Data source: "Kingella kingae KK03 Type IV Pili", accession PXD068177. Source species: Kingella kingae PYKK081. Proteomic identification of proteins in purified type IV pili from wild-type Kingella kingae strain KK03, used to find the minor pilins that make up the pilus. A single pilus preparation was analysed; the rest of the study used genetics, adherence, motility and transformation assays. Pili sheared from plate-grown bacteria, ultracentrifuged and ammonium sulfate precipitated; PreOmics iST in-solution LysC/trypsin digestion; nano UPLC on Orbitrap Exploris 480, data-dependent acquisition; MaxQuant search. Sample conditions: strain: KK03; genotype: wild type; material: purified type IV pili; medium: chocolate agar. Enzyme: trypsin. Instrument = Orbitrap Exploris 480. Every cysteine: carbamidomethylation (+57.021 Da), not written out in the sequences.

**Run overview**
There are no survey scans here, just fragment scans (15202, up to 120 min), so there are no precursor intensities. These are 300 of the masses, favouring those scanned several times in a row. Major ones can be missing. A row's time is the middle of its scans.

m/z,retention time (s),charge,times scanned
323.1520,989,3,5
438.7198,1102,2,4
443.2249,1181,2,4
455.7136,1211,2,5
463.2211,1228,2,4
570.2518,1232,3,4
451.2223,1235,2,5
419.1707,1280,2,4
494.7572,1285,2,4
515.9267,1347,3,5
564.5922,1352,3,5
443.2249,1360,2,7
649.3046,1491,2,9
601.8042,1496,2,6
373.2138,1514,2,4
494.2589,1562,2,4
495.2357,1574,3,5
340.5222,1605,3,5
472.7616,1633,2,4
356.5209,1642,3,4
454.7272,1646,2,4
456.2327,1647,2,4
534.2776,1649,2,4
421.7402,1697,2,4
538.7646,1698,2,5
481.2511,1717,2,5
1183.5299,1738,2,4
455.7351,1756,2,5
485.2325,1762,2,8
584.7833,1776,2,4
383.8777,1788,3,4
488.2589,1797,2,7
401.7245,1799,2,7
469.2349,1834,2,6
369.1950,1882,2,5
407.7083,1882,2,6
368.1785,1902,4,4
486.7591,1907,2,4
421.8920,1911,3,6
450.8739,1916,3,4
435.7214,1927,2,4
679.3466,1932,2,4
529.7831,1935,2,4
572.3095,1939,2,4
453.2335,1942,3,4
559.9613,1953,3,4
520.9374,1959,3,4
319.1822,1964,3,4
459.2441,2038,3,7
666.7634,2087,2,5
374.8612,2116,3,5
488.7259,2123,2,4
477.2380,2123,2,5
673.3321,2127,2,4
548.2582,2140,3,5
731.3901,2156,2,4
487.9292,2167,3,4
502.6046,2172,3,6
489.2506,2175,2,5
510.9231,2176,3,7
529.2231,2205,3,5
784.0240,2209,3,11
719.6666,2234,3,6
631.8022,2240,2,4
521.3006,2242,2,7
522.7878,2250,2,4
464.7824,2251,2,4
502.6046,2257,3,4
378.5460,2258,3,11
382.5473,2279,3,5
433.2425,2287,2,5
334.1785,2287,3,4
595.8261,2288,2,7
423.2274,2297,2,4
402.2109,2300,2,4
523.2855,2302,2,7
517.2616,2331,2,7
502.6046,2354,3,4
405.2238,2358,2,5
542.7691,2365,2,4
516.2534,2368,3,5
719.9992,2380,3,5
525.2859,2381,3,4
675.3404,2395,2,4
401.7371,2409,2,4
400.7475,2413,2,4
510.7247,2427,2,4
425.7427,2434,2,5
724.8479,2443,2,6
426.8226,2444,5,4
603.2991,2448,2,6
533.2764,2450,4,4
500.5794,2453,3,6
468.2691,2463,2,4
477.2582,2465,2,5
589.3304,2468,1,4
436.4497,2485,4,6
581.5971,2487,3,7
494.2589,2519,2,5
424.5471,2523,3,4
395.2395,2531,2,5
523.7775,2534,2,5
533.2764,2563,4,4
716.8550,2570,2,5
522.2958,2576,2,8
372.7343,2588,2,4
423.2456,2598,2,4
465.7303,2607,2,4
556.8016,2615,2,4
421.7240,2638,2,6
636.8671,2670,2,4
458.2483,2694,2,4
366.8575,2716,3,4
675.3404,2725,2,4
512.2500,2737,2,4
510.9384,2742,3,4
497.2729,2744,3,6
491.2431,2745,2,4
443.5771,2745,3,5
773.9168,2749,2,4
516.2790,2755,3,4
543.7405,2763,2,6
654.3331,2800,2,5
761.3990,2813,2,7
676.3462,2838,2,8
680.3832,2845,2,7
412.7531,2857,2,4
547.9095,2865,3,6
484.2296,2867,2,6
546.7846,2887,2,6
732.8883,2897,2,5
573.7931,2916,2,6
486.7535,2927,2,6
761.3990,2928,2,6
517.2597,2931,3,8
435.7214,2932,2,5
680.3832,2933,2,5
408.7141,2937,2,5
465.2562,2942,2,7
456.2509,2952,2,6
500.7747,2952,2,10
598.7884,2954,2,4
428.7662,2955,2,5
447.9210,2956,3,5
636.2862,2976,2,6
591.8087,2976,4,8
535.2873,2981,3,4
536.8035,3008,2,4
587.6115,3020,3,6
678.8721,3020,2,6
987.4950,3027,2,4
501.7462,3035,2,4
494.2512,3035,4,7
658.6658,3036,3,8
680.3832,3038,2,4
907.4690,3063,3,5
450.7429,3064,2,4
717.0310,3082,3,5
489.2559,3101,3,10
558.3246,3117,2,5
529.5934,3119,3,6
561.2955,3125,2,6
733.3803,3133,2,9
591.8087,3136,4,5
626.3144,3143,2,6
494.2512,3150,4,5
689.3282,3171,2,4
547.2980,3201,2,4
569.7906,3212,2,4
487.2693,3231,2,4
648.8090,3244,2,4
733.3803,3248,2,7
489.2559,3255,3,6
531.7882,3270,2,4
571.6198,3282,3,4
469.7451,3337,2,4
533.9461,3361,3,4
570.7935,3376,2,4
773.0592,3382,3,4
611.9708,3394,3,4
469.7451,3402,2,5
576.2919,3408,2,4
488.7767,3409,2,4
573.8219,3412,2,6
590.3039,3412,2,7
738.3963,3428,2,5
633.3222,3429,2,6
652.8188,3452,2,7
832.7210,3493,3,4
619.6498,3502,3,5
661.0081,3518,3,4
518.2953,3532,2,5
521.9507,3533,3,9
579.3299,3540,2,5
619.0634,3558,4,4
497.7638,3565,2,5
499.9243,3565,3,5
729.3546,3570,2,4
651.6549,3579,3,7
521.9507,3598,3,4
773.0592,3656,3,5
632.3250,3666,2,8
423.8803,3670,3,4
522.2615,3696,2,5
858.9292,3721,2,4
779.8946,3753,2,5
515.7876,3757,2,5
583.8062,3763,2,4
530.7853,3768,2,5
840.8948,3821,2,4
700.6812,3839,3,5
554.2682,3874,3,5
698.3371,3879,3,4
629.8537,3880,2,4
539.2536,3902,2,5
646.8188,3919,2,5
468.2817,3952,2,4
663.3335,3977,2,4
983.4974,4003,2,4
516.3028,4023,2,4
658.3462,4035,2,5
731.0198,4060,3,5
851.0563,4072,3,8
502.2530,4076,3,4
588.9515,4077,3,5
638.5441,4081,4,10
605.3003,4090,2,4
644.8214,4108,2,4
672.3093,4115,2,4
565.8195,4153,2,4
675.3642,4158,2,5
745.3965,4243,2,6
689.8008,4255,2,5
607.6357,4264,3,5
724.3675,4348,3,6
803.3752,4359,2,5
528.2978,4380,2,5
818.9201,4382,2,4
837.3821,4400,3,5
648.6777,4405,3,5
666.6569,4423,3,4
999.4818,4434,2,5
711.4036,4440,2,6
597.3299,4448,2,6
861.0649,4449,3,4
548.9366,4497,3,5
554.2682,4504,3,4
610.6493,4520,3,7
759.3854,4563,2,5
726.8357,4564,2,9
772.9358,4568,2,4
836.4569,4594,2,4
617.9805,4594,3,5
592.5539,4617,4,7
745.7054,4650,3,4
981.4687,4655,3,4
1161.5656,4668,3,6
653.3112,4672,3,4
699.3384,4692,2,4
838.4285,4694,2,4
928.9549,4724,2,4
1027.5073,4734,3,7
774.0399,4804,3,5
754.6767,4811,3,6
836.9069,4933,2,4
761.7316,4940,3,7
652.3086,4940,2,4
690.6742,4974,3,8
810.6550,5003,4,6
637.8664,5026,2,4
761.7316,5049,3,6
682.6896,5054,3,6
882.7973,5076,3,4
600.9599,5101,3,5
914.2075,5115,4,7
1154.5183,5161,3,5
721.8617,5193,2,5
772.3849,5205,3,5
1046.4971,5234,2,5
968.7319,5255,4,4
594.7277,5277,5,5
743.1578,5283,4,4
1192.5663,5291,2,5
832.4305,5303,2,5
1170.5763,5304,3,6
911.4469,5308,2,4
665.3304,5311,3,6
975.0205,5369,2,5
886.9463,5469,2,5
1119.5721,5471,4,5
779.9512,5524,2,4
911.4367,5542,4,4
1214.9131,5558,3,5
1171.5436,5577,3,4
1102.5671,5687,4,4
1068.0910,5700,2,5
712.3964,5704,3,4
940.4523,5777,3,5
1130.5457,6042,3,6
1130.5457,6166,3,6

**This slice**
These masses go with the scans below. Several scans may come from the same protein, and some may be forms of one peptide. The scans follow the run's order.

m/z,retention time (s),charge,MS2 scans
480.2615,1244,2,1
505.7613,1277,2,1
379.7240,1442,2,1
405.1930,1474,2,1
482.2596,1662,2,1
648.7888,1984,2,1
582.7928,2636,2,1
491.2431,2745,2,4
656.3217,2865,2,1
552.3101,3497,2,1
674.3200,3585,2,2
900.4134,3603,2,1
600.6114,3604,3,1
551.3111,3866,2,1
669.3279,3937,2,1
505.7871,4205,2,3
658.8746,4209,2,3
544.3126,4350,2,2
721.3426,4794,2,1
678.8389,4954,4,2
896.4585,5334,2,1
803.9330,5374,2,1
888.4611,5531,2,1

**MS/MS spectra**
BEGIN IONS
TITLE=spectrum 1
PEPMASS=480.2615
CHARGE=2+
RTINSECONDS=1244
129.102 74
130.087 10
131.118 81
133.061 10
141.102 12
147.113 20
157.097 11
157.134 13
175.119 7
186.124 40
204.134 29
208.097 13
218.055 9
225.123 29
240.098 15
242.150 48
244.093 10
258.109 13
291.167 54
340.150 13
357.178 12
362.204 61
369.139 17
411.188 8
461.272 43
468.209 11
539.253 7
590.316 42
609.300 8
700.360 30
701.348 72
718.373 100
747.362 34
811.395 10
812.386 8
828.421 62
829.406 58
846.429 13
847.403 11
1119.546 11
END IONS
Sequences that fit:
- LQQEVASGK (confidence 99%)
Source protein: Periplasmic chaperone (NCTC10529_00620, A0AAX2J3F3)
Ion assignments:
718.37: y7
129.10: y1-18
701.35: y7-17
828.42: y8-18
362.20: y4
829.41: y8-17
291.17: y3
242.15: b2
461.27: y5
590.32: y6
186.12: y2-18
700.36: y7-18
204.13: y2
225.12: b2-17
147.11: y1
240.10: internal QE-18
258.11: internal QE
846.43: y8
357.18: internal QEV
130.09: y1-17

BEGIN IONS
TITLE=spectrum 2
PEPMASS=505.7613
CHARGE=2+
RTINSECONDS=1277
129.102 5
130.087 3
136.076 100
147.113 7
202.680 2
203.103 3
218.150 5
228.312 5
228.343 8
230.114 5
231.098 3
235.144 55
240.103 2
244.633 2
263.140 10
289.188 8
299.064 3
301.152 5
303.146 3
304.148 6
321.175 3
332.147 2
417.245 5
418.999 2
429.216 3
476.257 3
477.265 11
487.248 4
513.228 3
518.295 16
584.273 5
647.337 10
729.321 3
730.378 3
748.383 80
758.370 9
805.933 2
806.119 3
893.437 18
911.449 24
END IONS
Sequences that fit:
- VYTETQAAK (confidence 99%)
Source protein: Periplasmic chaperone (NCTC10529_00620, A0AAX2J3F3)
Ion assignments:
136.08: immonium Y
748.38: y7
235.14: a2
911.45: y8
893.44: y8-18
518.30: y5
263.14: b2
647.34: y6
289.19: y3
147.11: y1
218.15: y2
230.11: internal TQ
129.10: y1-18
301.15: internal TQA
417.25: y4
203.10: internal TE-28
231.10: internal TE
730.38: y7-18
130.09: y1-17
332.15: internal TET

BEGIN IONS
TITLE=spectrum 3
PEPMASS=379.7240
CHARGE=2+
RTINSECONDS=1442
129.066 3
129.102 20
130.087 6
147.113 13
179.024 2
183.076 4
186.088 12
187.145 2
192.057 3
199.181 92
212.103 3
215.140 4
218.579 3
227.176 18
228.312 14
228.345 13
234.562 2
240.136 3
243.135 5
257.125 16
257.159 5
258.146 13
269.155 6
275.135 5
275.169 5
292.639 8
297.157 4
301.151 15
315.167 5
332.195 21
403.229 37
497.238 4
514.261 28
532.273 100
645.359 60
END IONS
Sequences that fit:
- LLEAGQK (confidence 99%)
Source protein: Periplasmic chaperone (NCTC10529_00620, A0AAX2J3F3)
Ion assignments:
532.27: y5
199.18: a2
645.36: y6
403.23: y4
514.26: y5-18
332.20: y3
129.10: y1-18
227.18: b2
257.13: internal AGQ
147.11: y1
258.15: y2-17
186.09: internal GQ
130.09: y1-17
243.14: internal LE
275.17: y2
315.17: y3-17
257.16: y2-18
215.14: internal LE-28
129.07: internal AG

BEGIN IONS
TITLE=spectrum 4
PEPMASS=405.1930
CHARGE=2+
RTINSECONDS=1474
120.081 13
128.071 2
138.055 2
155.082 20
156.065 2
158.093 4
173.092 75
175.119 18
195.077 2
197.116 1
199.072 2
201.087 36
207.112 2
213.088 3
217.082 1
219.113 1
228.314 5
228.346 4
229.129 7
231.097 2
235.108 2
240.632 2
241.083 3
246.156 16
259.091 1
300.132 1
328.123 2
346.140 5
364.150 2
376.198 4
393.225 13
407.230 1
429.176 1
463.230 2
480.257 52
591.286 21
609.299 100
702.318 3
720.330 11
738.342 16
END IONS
Sequences that fit:
- AEESFAR (confidence 99%)
Source protein: Predicted O-linked N-acetylglucosamine transferase, SPINDLY family (NCTC10529_01246, A0AAX2J3U6)
Ion assignments:
609.30: y5
173.09: a2
480.26: y4
201.09: b2
591.29: y5-18
175.12: y1
246.16: y2
738.34: y6
393.23: y3
120.08: immonium F
720.33: y6-18
229.13: y2-17
346.14: internal ESF-18
376.20: y3-17
158.09: y1-17
241.08: internal EE-18
207.11: internal SF-28
199.07: internal ES-18
463.23: y4-17
235.11: internal SF
231.10: internal EE-28
240.63: y4^2
364.15: internal ESF
217.08: internal ES
259.09: internal EE
219.11: internal FA

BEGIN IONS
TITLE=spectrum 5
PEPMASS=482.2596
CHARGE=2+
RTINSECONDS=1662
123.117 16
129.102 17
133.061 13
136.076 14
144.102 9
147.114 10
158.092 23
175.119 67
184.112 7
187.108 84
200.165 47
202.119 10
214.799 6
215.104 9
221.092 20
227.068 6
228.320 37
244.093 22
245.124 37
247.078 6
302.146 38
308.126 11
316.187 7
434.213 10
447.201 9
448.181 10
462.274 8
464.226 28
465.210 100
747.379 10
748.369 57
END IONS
Sequences that fit: not identified

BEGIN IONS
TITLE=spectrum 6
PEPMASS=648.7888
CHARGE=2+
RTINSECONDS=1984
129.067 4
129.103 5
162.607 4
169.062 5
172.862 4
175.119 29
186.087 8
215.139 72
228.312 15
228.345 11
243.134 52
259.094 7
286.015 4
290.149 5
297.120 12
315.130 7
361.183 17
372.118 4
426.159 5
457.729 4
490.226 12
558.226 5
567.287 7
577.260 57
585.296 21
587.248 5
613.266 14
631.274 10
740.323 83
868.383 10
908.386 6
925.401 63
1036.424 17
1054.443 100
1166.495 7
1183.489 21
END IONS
Sequences that fit:
- LEEGQYSEADR (confidence 99%)
Source protein: Predicted O-linked N-acetylglucosamine transferase, SPINDLY family (NCTC10529_01246, A0AAX2J3U6)
Ion assignments:
1054.44: y9
740.32: y6
215.14: a2
925.40: y8
577.26: y5
243.13: b2
175.12: y1
1183.49: y10
361.18: y3
1036.42: y9-18
297.12: internal EGQ-18
490.23: y4
868.38: y7
186.09: internal GQ
315.13: internal EGQ
259.09: internal EE
908.39: y8-17
290.15: y2

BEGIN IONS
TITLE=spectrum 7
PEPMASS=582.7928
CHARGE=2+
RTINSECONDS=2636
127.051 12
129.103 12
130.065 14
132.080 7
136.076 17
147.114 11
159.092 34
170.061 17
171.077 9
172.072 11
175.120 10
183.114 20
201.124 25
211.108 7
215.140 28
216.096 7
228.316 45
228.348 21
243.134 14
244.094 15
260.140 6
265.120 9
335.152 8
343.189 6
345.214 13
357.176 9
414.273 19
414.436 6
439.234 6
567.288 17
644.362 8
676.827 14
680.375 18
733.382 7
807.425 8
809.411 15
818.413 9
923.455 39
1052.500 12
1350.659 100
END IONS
Sequences that fit:
- EVEYTEPAVK (confidence 90%)
Source protein: Elongation factor P (efp, A0AAX2J2E1)
Ion assignments:
201.12: a2
414.27: y4
136.08: immonium Y
129.10: y1-18
147.11: y1
644.36: y6
807.43: y7
211.11: b2-18

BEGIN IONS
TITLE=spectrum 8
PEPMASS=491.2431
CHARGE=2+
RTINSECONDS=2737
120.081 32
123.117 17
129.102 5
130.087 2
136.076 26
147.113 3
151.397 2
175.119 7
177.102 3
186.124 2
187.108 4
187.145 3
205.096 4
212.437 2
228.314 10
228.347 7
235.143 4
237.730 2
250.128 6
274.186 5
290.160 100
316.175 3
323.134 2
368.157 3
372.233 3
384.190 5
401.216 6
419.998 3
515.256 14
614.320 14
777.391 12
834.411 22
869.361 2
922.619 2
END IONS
Sequences that fit:
- FGYVNPER (confidence 99%)
Source protein: Periplasmic chaperone (NCTC10529_00620, A0AAX2J3F3)
Ion assignments:
120.08: immonium F
136.08: immonium Y
834.41: y7
614.32: y5
515.26: y4
777.39: y6
175.12: y1
401.22: y3
384.19: y3-17
205.10: b2
177.10: a2
368.16: b3

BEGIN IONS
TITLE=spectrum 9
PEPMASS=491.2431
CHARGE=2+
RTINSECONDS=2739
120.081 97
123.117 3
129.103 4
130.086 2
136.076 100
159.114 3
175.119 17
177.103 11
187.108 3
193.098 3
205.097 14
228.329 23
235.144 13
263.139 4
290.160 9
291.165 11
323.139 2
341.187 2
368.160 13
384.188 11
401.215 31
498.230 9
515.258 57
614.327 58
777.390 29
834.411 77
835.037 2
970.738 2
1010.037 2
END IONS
The same precursor as scan 8 and at about the same time. The peaks in common include that scan's b2, b3, y1, y3, y4, y5, y6 and y7.
Sequences that fit:
- FGYVNPER (confidence 99%)
Source protein: Periplasmic chaperone (NCTC10529_00620, A0AAX2J3F3)
Ion assignments:
136.08: immonium Y
120.08: immonium F
834.41: y7
614.33: y5
515.26: y4
401.22: y3
777.39: y6
175.12: y1
205.10: b2
235.14: internal YV-28
368.16: b3
384.19: y3-17
177.10: a2
498.23: y4-17
263.14: internal YV

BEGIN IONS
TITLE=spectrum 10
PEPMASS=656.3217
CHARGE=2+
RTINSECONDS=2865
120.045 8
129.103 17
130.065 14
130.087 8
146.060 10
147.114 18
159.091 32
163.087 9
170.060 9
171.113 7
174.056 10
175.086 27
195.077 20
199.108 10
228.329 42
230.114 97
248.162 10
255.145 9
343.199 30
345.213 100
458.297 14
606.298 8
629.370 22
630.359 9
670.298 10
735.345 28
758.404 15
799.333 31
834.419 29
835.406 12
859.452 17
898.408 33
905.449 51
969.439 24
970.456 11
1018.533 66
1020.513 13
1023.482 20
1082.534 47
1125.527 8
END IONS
Sequences that fit:
- TQLAVEYM(ox)NAR (confidence 99%)
Source protein: Predicted O-linked N-acetylglucosamine transferase, SPINDLY family (NCTC10529_01246, A0AAX2J3U6)
Ion assignments:
230.11: b2
1018.53: y9-64
905.45: y8-64
1082.53: y9
898.41: y7
799.33: y6
343.20: b3
735.35: y6-64
969.44: y8
670.30: y5
606.30: y5-64

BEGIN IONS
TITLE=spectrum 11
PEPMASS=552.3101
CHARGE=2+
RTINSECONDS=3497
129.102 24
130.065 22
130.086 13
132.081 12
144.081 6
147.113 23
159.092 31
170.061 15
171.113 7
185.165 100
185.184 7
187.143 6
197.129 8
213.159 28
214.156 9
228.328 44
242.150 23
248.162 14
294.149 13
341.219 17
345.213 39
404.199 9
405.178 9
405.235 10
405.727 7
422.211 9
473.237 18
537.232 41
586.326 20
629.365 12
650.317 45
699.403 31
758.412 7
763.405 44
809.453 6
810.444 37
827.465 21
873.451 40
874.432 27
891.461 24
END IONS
Sequences that fit:
- VIQLLDQM(ox)K (confidence 99%)
Source protein: Periplasmic chaperone (NCTC10529_00620, A0AAX2J3F3)
Ion assignments:
185.17: a2
650.32: y5
763.41: y6
537.23: y4
873.45: y7-18
699.40: y6-64
213.16: b2
874.43: y7-17
129.10: y1-18
891.46: y7
242.15: internal IQ
147.11: y1
827.47: y7-64
473.24: y4-64
341.22: b3
130.09: y1-17
294.15: y2
214.16: internal IQ-28
422.21: y3
405.18: y3-17
404.20: y3-18

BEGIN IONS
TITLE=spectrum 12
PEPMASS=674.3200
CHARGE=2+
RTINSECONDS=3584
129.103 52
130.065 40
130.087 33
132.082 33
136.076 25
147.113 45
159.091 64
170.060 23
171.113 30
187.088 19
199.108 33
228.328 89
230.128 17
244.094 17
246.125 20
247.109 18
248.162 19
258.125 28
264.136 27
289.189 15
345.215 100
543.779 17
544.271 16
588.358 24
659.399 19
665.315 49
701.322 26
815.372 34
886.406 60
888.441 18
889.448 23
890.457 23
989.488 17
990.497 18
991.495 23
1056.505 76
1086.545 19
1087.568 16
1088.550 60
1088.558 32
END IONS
Sequences that fit:
- QYGLANAYYER (confidence 90%)
Source protein: Predicted O-linked N-acetylglucosamine transferase, SPINDLY family (NCTC10529_01246, A0AAX2J3U6)
Ion assignments:
1056.51: y9
886.41: y7
665.32: precursor-18^2
815.37: y6
264.14: a2
701.32: y5
136.08: immonium Y

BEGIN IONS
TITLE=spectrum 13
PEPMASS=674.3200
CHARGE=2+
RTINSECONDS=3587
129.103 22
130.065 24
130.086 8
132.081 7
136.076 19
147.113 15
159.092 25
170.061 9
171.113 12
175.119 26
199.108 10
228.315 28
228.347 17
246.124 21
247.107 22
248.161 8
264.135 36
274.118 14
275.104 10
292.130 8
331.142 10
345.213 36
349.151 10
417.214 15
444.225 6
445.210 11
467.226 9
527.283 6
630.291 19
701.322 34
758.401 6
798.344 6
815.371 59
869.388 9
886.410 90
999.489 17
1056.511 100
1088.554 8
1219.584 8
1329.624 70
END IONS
Same precursor as scan 12 and at about the same time. Recurring here: that scan's y5, y6, y7 and y9.
Sequences that fit:
- QYGLANAYYER (confidence 99%)
Source protein: Predicted O-linked N-acetylglucosamine transferase, SPINDLY family (NCTC10529_01246, A0AAX2J3U6)
Ion assignments:
1056.51: y9
886.41: y7
815.37: y6
264.14: a2
701.32: y5
175.12: y1
630.29: y4
136.08: immonium Y
999.49: y8
274.12: b2-18
171.11: internal GL
445.21: b4-17
349.15: b3
275.10: b2-17
331.14: b3-18
467.23: y3
869.39: y7-17
292.13: b2
1219.58: y10
444.23: b4-18
798.34: y6-17

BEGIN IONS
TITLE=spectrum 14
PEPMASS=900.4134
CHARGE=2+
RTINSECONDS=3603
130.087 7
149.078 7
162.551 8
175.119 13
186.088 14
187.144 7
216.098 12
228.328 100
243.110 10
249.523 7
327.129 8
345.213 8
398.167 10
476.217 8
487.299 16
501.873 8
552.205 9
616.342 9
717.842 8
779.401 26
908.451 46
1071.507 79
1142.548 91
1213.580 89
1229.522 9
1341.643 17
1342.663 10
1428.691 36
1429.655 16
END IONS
Sequences that fit:
- ANGESQAAYEYEAQLR (confidence 99%)
Source protein: Predicted O-linked N-acetylglucosamine transferase, SPINDLY family (NCTC10529_01246, A0AAX2J3U6)
Ion assignments:
1142.55: y9
1213.58: y10
1071.51: y8
908.45: y7
1428.69: y12
779.40: y6
1341.64: y11
487.30: y4
186.09: b2
175.12: y1
216.10: internal SQ
243.11: b3
616.34: y5

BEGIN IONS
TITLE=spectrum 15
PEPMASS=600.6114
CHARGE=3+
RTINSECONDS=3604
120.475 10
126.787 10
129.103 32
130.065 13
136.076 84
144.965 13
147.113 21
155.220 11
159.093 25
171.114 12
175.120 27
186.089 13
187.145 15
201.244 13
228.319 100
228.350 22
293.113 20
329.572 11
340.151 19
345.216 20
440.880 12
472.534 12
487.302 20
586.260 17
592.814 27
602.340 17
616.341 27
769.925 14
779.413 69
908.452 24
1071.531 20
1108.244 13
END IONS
The same neutral mass as scan 14, at another charge and at about the same time. Shared peaks include that scan's b2, y1, y4, y5, y6, y7 and y8.
Sequences that fit:
- ANGESQAAYEYEAQLR (confidence 90%)
Source protein: Predicted O-linked N-acetylglucosamine transferase, SPINDLY family (NCTC10529_01246, A0AAX2J3U6)
Ion assignments:
136.08: immonium Y
779.41: y6
175.12: y1
616.34: y5
908.45: y7
487.30: y4
1071.53: y8
186.09: b2

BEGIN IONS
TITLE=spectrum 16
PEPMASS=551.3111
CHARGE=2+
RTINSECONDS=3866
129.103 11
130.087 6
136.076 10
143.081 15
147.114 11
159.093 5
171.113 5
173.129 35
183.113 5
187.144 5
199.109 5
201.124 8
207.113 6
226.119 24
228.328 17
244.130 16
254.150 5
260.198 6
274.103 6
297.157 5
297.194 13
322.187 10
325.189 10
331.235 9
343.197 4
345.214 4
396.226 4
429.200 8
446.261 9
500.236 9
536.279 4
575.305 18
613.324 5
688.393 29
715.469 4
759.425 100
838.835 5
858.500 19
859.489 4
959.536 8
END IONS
Sequences that fit:
- AATVAIEDALK (confidence 99%)
Source protein: Predicted O-linked N-acetylglucosamine transferase, SPINDLY family (NCTC10529_01246, A0AAX2J3U6)
Ion assignments:
759.43: y7
173.13: internal TV-28
688.39: y6
226.12: b3-18
858.50: y8
575.31: y5
244.13: b3
143.08: b2
129.10: y1-18
147.11: y1
325.19: b4-18
331.24: y3
446.26: y4
959.54: y9
201.12: internal TV
429.20: internal AIED
260.20: y2
130.09: y1-17
171.11: internal VA
183.11: internal TV-18
396.23: b5-18
343.20: b4

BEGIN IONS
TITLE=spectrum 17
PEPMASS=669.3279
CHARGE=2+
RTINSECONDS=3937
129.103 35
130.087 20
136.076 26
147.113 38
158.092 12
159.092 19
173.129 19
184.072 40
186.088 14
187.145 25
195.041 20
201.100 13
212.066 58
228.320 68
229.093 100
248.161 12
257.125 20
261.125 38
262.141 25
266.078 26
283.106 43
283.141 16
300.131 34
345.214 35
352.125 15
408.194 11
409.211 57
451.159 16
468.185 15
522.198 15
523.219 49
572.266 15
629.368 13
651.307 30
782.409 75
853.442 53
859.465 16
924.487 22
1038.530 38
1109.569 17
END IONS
Sequences that fit:
- NNANAALPYFDK (confidence 99%)
Source protein: Predicted O-linked N-acetylglucosamine transferase, SPINDLY family (NCTC10529_01246, A0AAX2J3U6)
Ion assignments:
229.09: b2
782.41: y6
212.07: b2-17
409.21: y3
853.44: y7
523.22: internal PYFD
283.11: b3-17
261.13: internal PY
147.11: y1
1038.53: y9
129.10: y1-18
300.13: b3
651.31: y5-18
136.08: immonium Y
262.14: y2
924.49: y8
130.09: y1-17
257.13: internal ANA
1109.57: y10
468.19: b5-17
572.27: y4
186.09: internal NA
201.10: a2
158.09: internal NA-28
408.19: internal PYF

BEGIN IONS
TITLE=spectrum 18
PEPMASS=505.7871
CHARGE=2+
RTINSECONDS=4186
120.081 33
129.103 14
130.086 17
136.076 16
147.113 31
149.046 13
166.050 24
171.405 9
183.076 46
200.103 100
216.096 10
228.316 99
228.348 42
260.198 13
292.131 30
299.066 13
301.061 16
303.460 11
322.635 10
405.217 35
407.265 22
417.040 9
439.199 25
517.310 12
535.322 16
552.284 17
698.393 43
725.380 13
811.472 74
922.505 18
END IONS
Sequences that fit:
- AQIYQFLK (confidence 99%)
Source protein: Predicted O-linked N-acetylglucosamine transferase, SPINDLY family (NCTC10529_01246, A0AAX2J3U6)
Ion assignments:
200.10: b2
811.47: y6
183.08: b2-17
698.39: y5
405.22: internal QIY
120.08: immonium F
147.11: y1
292.13: internal YQ
439.20: internal YQF
407.27: y3
922.51: y7-17
130.09: y1-17
552.28: internal IYQF
535.32: y4
136.08: immonium Y
129.10: y1-18
260.20: y2

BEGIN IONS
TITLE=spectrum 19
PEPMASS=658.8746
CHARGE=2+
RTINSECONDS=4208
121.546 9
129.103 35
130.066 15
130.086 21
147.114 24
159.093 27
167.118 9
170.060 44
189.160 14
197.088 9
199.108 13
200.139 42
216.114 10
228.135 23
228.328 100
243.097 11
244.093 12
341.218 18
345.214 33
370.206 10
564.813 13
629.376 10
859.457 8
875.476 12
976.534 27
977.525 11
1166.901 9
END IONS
Sequences that fit:
- NLLTGAASETIVK (confidence 90%)
Source protein: Elongation factor P (efp, A0AAX2J2E1)
Ion assignments:
200.14: a2
129.10: y1-18
976.53: y10
147.11: y1
228.14: b2
130.09: y1-17
341.22: b3
875.48: y9

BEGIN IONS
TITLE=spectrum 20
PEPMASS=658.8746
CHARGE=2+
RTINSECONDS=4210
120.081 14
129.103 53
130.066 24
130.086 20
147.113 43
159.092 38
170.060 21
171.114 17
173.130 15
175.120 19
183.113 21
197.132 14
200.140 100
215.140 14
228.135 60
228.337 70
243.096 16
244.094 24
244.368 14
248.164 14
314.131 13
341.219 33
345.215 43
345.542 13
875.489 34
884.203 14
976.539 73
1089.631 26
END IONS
The same precursor as scan 19 and at about the same time. Shared peaks include that scan's b2, b3, y1, y9 and y10.
Sequences that fit:
- NLLTGAASETIVK (confidence 90%)
Source protein: Elongation factor P (efp, A0AAX2J2E1)
Ion assignments:
200.14: a2
976.54: y10
228.14: b2
129.10: y1-18
147.11: y1
875.49: y9
341.22: b3
1089.63: y11
130.09: y1-17
215.14: internal LT

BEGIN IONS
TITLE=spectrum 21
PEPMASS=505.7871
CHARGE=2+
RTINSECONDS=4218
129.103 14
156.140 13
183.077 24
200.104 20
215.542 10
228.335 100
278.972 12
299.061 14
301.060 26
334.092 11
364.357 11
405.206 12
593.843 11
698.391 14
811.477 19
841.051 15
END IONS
Same precursor as scan 18. The peaks in common include scan 18's b2, y5 and y6.
Sequences that fit:
- AQIYQFLK (confidence 75%)
Source protein: Predicted O-linked N-acetylglucosamine transferase, SPINDLY family (NCTC10529_01246, A0AAX2J3U6), if the peptide is right
Ion assignments:
183.08: b2-17
200.10: b2
811.48: y6
129.10: y1-18
698.39: y5

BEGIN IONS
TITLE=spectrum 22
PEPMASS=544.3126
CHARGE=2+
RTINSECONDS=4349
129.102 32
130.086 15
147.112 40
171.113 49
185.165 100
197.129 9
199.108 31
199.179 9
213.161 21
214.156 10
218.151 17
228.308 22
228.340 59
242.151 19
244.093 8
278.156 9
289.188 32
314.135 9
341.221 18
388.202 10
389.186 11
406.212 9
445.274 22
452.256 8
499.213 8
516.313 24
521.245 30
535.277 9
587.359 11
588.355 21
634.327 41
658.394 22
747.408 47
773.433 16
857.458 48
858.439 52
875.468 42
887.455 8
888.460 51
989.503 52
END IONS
Compared with scan 11, this peptide measures about 16.00 Da lighter. Shared peaks include scan 11's b2, b3 and y1. Shifted by that mass: that scan's y2 to 278.16, y3 to 406.21, y4 to 521.25, y5 to 634.33, y6 to 747.41.
Sequences that fit:
- VIQLLDQMK (confidence 99%)
Source protein: Periplasmic chaperone (NCTC10529_00620, A0AAX2J3F3)
Ion assignments:
185.17: a2
858.44: y7-17
857.46: y7-18
747.41: y6
875.47: y7
634.33: y5
147.11: y1
129.10: y1-18
521.25: y4
213.16: b2
242.15: internal IQ
341.22: b3
130.09: y1-17
389.19: y3-17
388.20: y3-18
214.16: internal IQ-28
278.16: y2
406.21: y3
244.09: internal DQ

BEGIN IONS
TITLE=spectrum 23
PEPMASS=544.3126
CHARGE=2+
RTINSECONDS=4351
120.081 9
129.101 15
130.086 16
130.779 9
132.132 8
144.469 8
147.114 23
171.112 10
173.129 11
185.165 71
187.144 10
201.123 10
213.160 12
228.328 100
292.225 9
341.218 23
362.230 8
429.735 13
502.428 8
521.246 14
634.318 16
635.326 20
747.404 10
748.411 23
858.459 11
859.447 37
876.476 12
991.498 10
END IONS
Same precursor as scan 22 and at about the same time. Shared peaks include scan 22's b2, b3, y1, y4, y5 and y6.
Sequences that fit:
- VIQLLDQMK (confidence 99%)
Source protein: Periplasmic chaperone (NCTC10529_00620, A0AAX2J3F3)
Ion assignments:
185.17: a2
341.22: b3
147.11: y1
130.09: y1-17
634.32: y5
129.10: y1-18
521.25: y4
213.16: b2
747.40: y6

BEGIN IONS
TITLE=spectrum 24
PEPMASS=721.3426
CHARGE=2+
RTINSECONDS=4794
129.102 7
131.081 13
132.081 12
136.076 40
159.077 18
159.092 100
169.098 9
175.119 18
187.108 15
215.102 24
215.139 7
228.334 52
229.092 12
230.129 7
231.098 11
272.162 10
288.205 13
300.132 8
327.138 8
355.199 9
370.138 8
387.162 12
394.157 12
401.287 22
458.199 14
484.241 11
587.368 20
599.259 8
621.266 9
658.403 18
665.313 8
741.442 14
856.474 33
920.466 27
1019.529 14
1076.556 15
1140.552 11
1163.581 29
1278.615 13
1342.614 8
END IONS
Sequences that fit:
- VDSGYDM(ox)AWLIR (confidence 99%)
Source protein: Predicted O-linked N-acetylglucosamine transferase, SPINDLY family (NCTC10529_01246, A0AAX2J3U6)
Ion assignments:
159.09: immonium W
136.08: immonium Y
856.47: y7-64
1163.58: y10-64
920.47: y7
215.10: b2
401.29: y3
587.37: y4
658.40: y5
175.12: y1
1076.56: y9-64
187.11: a2
1019.53: y8-64
741.44: y6-64
288.21: y2
1278.62: y11-64
1140.55: y9
1342.61: y11

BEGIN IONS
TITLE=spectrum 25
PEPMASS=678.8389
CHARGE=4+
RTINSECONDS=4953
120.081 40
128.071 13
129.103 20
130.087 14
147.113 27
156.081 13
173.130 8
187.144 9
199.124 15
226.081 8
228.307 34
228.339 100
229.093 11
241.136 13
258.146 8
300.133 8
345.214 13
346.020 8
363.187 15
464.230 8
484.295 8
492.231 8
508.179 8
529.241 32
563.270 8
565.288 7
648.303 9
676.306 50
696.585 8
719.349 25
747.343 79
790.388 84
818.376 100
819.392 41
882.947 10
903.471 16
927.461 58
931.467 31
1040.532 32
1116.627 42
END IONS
Sequences that fit:
- RNEEFAALQNNANSIIHNIAESEK (confidence 99%)
Source protein: Periplasmic chaperone (NCTC10529_00620, A0AAX2J3F3)
Ion assignments:
818.38: b7
790.39: y7
747.34: b6
927.46: y8
676.31: b5
120.08: immonium F
1040.53: y9
529.24: b4
931.47: b8
147.11: y1
719.35: a6
129.10: y1-18
903.47: a8
363.19: y3
130.09: y1-17
229.09: internal NN
258.15: y2-18
492.23: y4
563.27: y5
300.13: internal NNA
464.23: y8^2

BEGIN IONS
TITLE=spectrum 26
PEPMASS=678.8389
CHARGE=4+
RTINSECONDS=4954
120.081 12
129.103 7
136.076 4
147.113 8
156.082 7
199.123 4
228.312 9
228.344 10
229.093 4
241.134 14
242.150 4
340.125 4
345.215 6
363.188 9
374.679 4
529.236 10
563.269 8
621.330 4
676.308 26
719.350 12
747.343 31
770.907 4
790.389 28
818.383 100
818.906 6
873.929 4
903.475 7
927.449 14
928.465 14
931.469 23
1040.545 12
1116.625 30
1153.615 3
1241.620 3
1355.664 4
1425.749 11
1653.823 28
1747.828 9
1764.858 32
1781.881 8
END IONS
The same precursor as scan 25 and at about the same time. The peaks in common include that scan's b7, b8, y1, y3, y5, y7, y8 and y9.
Sequences that fit:
- RNEEFAALQNNANSIIHNIAESEK (confidence 99%)
Source protein: Periplasmic chaperone (NCTC10529_00620, A0AAX2J3F3)
Ion assignments:
818.38: b7
1764.86: y16-17
747.34: b6
1653.82: y15
790.39: y7
676.31: b5
931.47: b8
927.45: y8
1040.55: y9
719.35: a6
120.08: immonium F
1425.75: y13
529.24: b4
363.19: y3
563.27: y5
147.11: y1
1781.88: y16
903.48: a8
129.10: y1-18
818.91: y15-17^2
242.15: internal LQ
229.09: internal NN
1153.62: y10

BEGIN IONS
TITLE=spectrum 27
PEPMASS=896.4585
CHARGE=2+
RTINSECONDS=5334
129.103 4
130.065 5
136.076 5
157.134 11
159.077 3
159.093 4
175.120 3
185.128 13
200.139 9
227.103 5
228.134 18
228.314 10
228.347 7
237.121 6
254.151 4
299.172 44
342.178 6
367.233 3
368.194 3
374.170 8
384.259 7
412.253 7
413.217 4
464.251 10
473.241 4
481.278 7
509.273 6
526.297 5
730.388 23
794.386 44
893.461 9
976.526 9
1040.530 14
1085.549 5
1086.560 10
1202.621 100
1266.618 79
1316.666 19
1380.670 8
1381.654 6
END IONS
Sequences that fit:
- ALNLNPEFVPVFM(ox)ER (confidence 99%)
Source protein: Predicted O-linked N-acetylglucosamine transferase, SPINDLY family (NCTC10529_01246, A0AAX2J3U6)
Ion assignments:
1202.62: y10-64
1266.62: y10
794.39: y6
299.17: b3
730.39: y6-64
1316.67: y11-64
228.13: internal LN
1040.53: y8
185.13: b2
157.13: a2
976.53: y8-64
200.14: internal LN-28
893.46: y7
1380.67: y11
374.17: internal PEF
384.26: a4
412.25: b4
509.27: b5-17
342.18: internal NLN
227.10: internal PE
526.30: b5
473.24: internal PEFV
175.12: y1

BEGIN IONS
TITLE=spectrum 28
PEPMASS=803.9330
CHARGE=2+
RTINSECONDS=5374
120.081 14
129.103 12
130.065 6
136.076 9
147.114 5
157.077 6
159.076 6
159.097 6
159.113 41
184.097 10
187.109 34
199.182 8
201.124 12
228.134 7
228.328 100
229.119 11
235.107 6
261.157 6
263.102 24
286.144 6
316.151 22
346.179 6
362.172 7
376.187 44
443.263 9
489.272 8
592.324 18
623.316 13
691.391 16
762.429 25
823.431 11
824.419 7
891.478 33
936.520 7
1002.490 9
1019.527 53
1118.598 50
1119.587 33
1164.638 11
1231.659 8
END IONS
Sequences that fit:
- FDLIVQEAVFVNGR (confidence 99%)
Source protein: Periplasmic chaperone (NCTC10529_00620, A0AAX2J3F3)
Ion assignments:
1019.53: y9
1118.60: y10
376.19: b3
891.48: y8
762.43: y7
263.10: b2
592.32: y5
691.39: y6
120.08: immonium F
201.12: internal DL-28
229.12: internal DL
1002.49: y9-17
489.27: b4
1231.66: y11
228.13: internal VQ
235.11: a2
346.18: y3

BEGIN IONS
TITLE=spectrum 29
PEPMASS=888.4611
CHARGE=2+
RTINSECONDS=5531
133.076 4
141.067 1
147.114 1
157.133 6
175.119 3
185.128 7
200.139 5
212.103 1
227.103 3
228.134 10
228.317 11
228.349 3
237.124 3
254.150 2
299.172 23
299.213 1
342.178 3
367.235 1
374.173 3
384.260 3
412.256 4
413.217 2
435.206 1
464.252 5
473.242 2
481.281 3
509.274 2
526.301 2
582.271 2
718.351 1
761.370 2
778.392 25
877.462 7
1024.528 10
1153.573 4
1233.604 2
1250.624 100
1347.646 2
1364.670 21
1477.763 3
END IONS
Against scan 27, this peptide measures about 15.99 Da lighter. The peaks in common include that scan's b2, b3, b4, b5 and y1. Shifted by that mass: scan 27's y6 to 778.39, y7 to 877.46, y8 to 1024.53, y10 to 1250.62, y11 to 1364.67.
Sequences that fit:
- ALNLNPEFVPVFMER (confidence 99%)
Source protein: Predicted O-linked N-acetylglucosamine transferase, SPINDLY family (NCTC10529_01246, A0AAX2J3U6)
Ion assignments:
1250.62: y10
778.39: y6
299.17: b3
1364.67: y11
1024.53: y8
228.13: internal LN
877.46: y7
185.13: b2
157.13: a2
200.14: internal LN-28
1153.57: y9
412.26: b4
342.18: internal NLN
1477.76: y12
384.26: a4
374.17: internal PEF
175.12: y1
227.10: internal PE
526.30: b5
1347.65: y11-17
509.27: b5-17
761.37: y6-17
1233.60: y10-17
473.24: internal PEFV
582.27: y4
212.10: internal NP
435.21: y3

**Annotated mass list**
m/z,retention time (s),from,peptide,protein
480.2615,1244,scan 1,LQQEVASGK,Periplasmic chaperone (A0AAX2J3F3)
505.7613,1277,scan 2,VYTETQAAK,Periplasmic chaperone (A0AAX2J3F3)
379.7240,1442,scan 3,LLEAGQK,Periplasmic chaperone (A0AAX2J3F3)
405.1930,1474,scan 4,AEESFAR,"Predicted O-linked N-acetylglucosamine transferase, SPINDLY family (A0AAX2J3U6)"
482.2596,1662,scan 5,unlabelled,-
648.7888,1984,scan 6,LEEGQYSEADR,"Predicted O-linked N-acetylglucosamine transferase, SPINDLY family (A0AAX2J3U6)"
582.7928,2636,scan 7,EVEYTEPAVK,efp
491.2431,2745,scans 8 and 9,FGYVNPER,Periplasmic chaperone (A0AAX2J3F3)
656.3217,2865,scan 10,TQLAVEYM(ox)NAR,"Predicted O-linked N-acetylglucosamine transferase, SPINDLY family (A0AAX2J3U6)"
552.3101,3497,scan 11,VIQLLDQM(ox)K,Periplasmic chaperone (A0AAX2J3F3)
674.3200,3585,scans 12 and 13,QYGLANAYYER,"Predicted O-linked N-acetylglucosamine transferase, SPINDLY family (A0AAX2J3U6)"
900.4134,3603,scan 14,ANGESQAAYEYEAQLR,"Predicted O-linked N-acetylglucosamine transferase, SPINDLY family (A0AAX2J3U6)"
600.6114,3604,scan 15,ANGESQAAYEYEAQLR,"Predicted O-linked N-acetylglucosamine transferase, SPINDLY family (A0AAX2J3U6)"
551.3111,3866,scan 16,AATVAIEDALK,"Predicted O-linked N-acetylglucosamine transferase, SPINDLY family (A0AAX2J3U6)"
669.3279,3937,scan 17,NNANAALPYFDK,"Predicted O-linked N-acetylglucosamine transferase, SPINDLY family (A0AAX2J3U6)"
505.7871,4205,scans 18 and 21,AQIYQFLK,"Predicted O-linked N-acetylglucosamine transferase, SPINDLY family (A0AAX2J3U6)"
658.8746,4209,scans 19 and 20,NLLTGAASETIVK,efp
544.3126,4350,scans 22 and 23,VIQLLDQMK,Periplasmic chaperone (A0AAX2J3F3)
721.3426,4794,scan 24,VDSGYDM(ox)AWLIR,"Predicted O-linked N-acetylglucosamine transferase, SPINDLY family (A0AAX2J3U6)"
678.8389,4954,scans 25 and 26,RNEEFAALQNNANSIIHNIAESEK,Periplasmic chaperone (A0AAX2J3F3)
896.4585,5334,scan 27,ALNLNPEFVPVFM(ox)ER,"Predicted O-linked N-acetylglucosamine transferase, SPINDLY family (A0AAX2J3U6)"
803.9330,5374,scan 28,FDLIVQEAVFVNGR,Periplasmic chaperone (A0AAX2J3F3)
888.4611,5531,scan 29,ALNLNPEFVPVFMER,"Predicted O-linked N-acetylglucosamine transferase, SPINDLY family (A0AAX2J3U6)"

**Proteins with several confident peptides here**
- Scans 1, 2, 3, 8, 9, 11, 22, 23, 25, 26 and 28: 7 peptides of Periplasmic chaperone (NCTC10529_00620, A0AAX2J3F3). These scans cover residues 30-46, 73-81, 94-100, 116-153 and 160-168 of its 168 residues.
- Scans 4, 6, 10, 12, 13, 14, 15, 16, 17, 18, 24, 27 and 29: 10 peptides of Predicted O-linked N-acetylglucosamine transferase, SPINDLY family (NCTC10529_01246, A0AAX2J3U6). These scans cover residues 51-61, 65-95, 100-106, 130-141, 167-192, 197-207 and 233-248 of its 266 residues. Scan 21 may belong here too.
- Scans 7, 19 and 20: 2 peptides of Elongation factor P (efp, A0AAX2J2E1). These scans cover residues 43-55 and 133-142 of its 186 residues.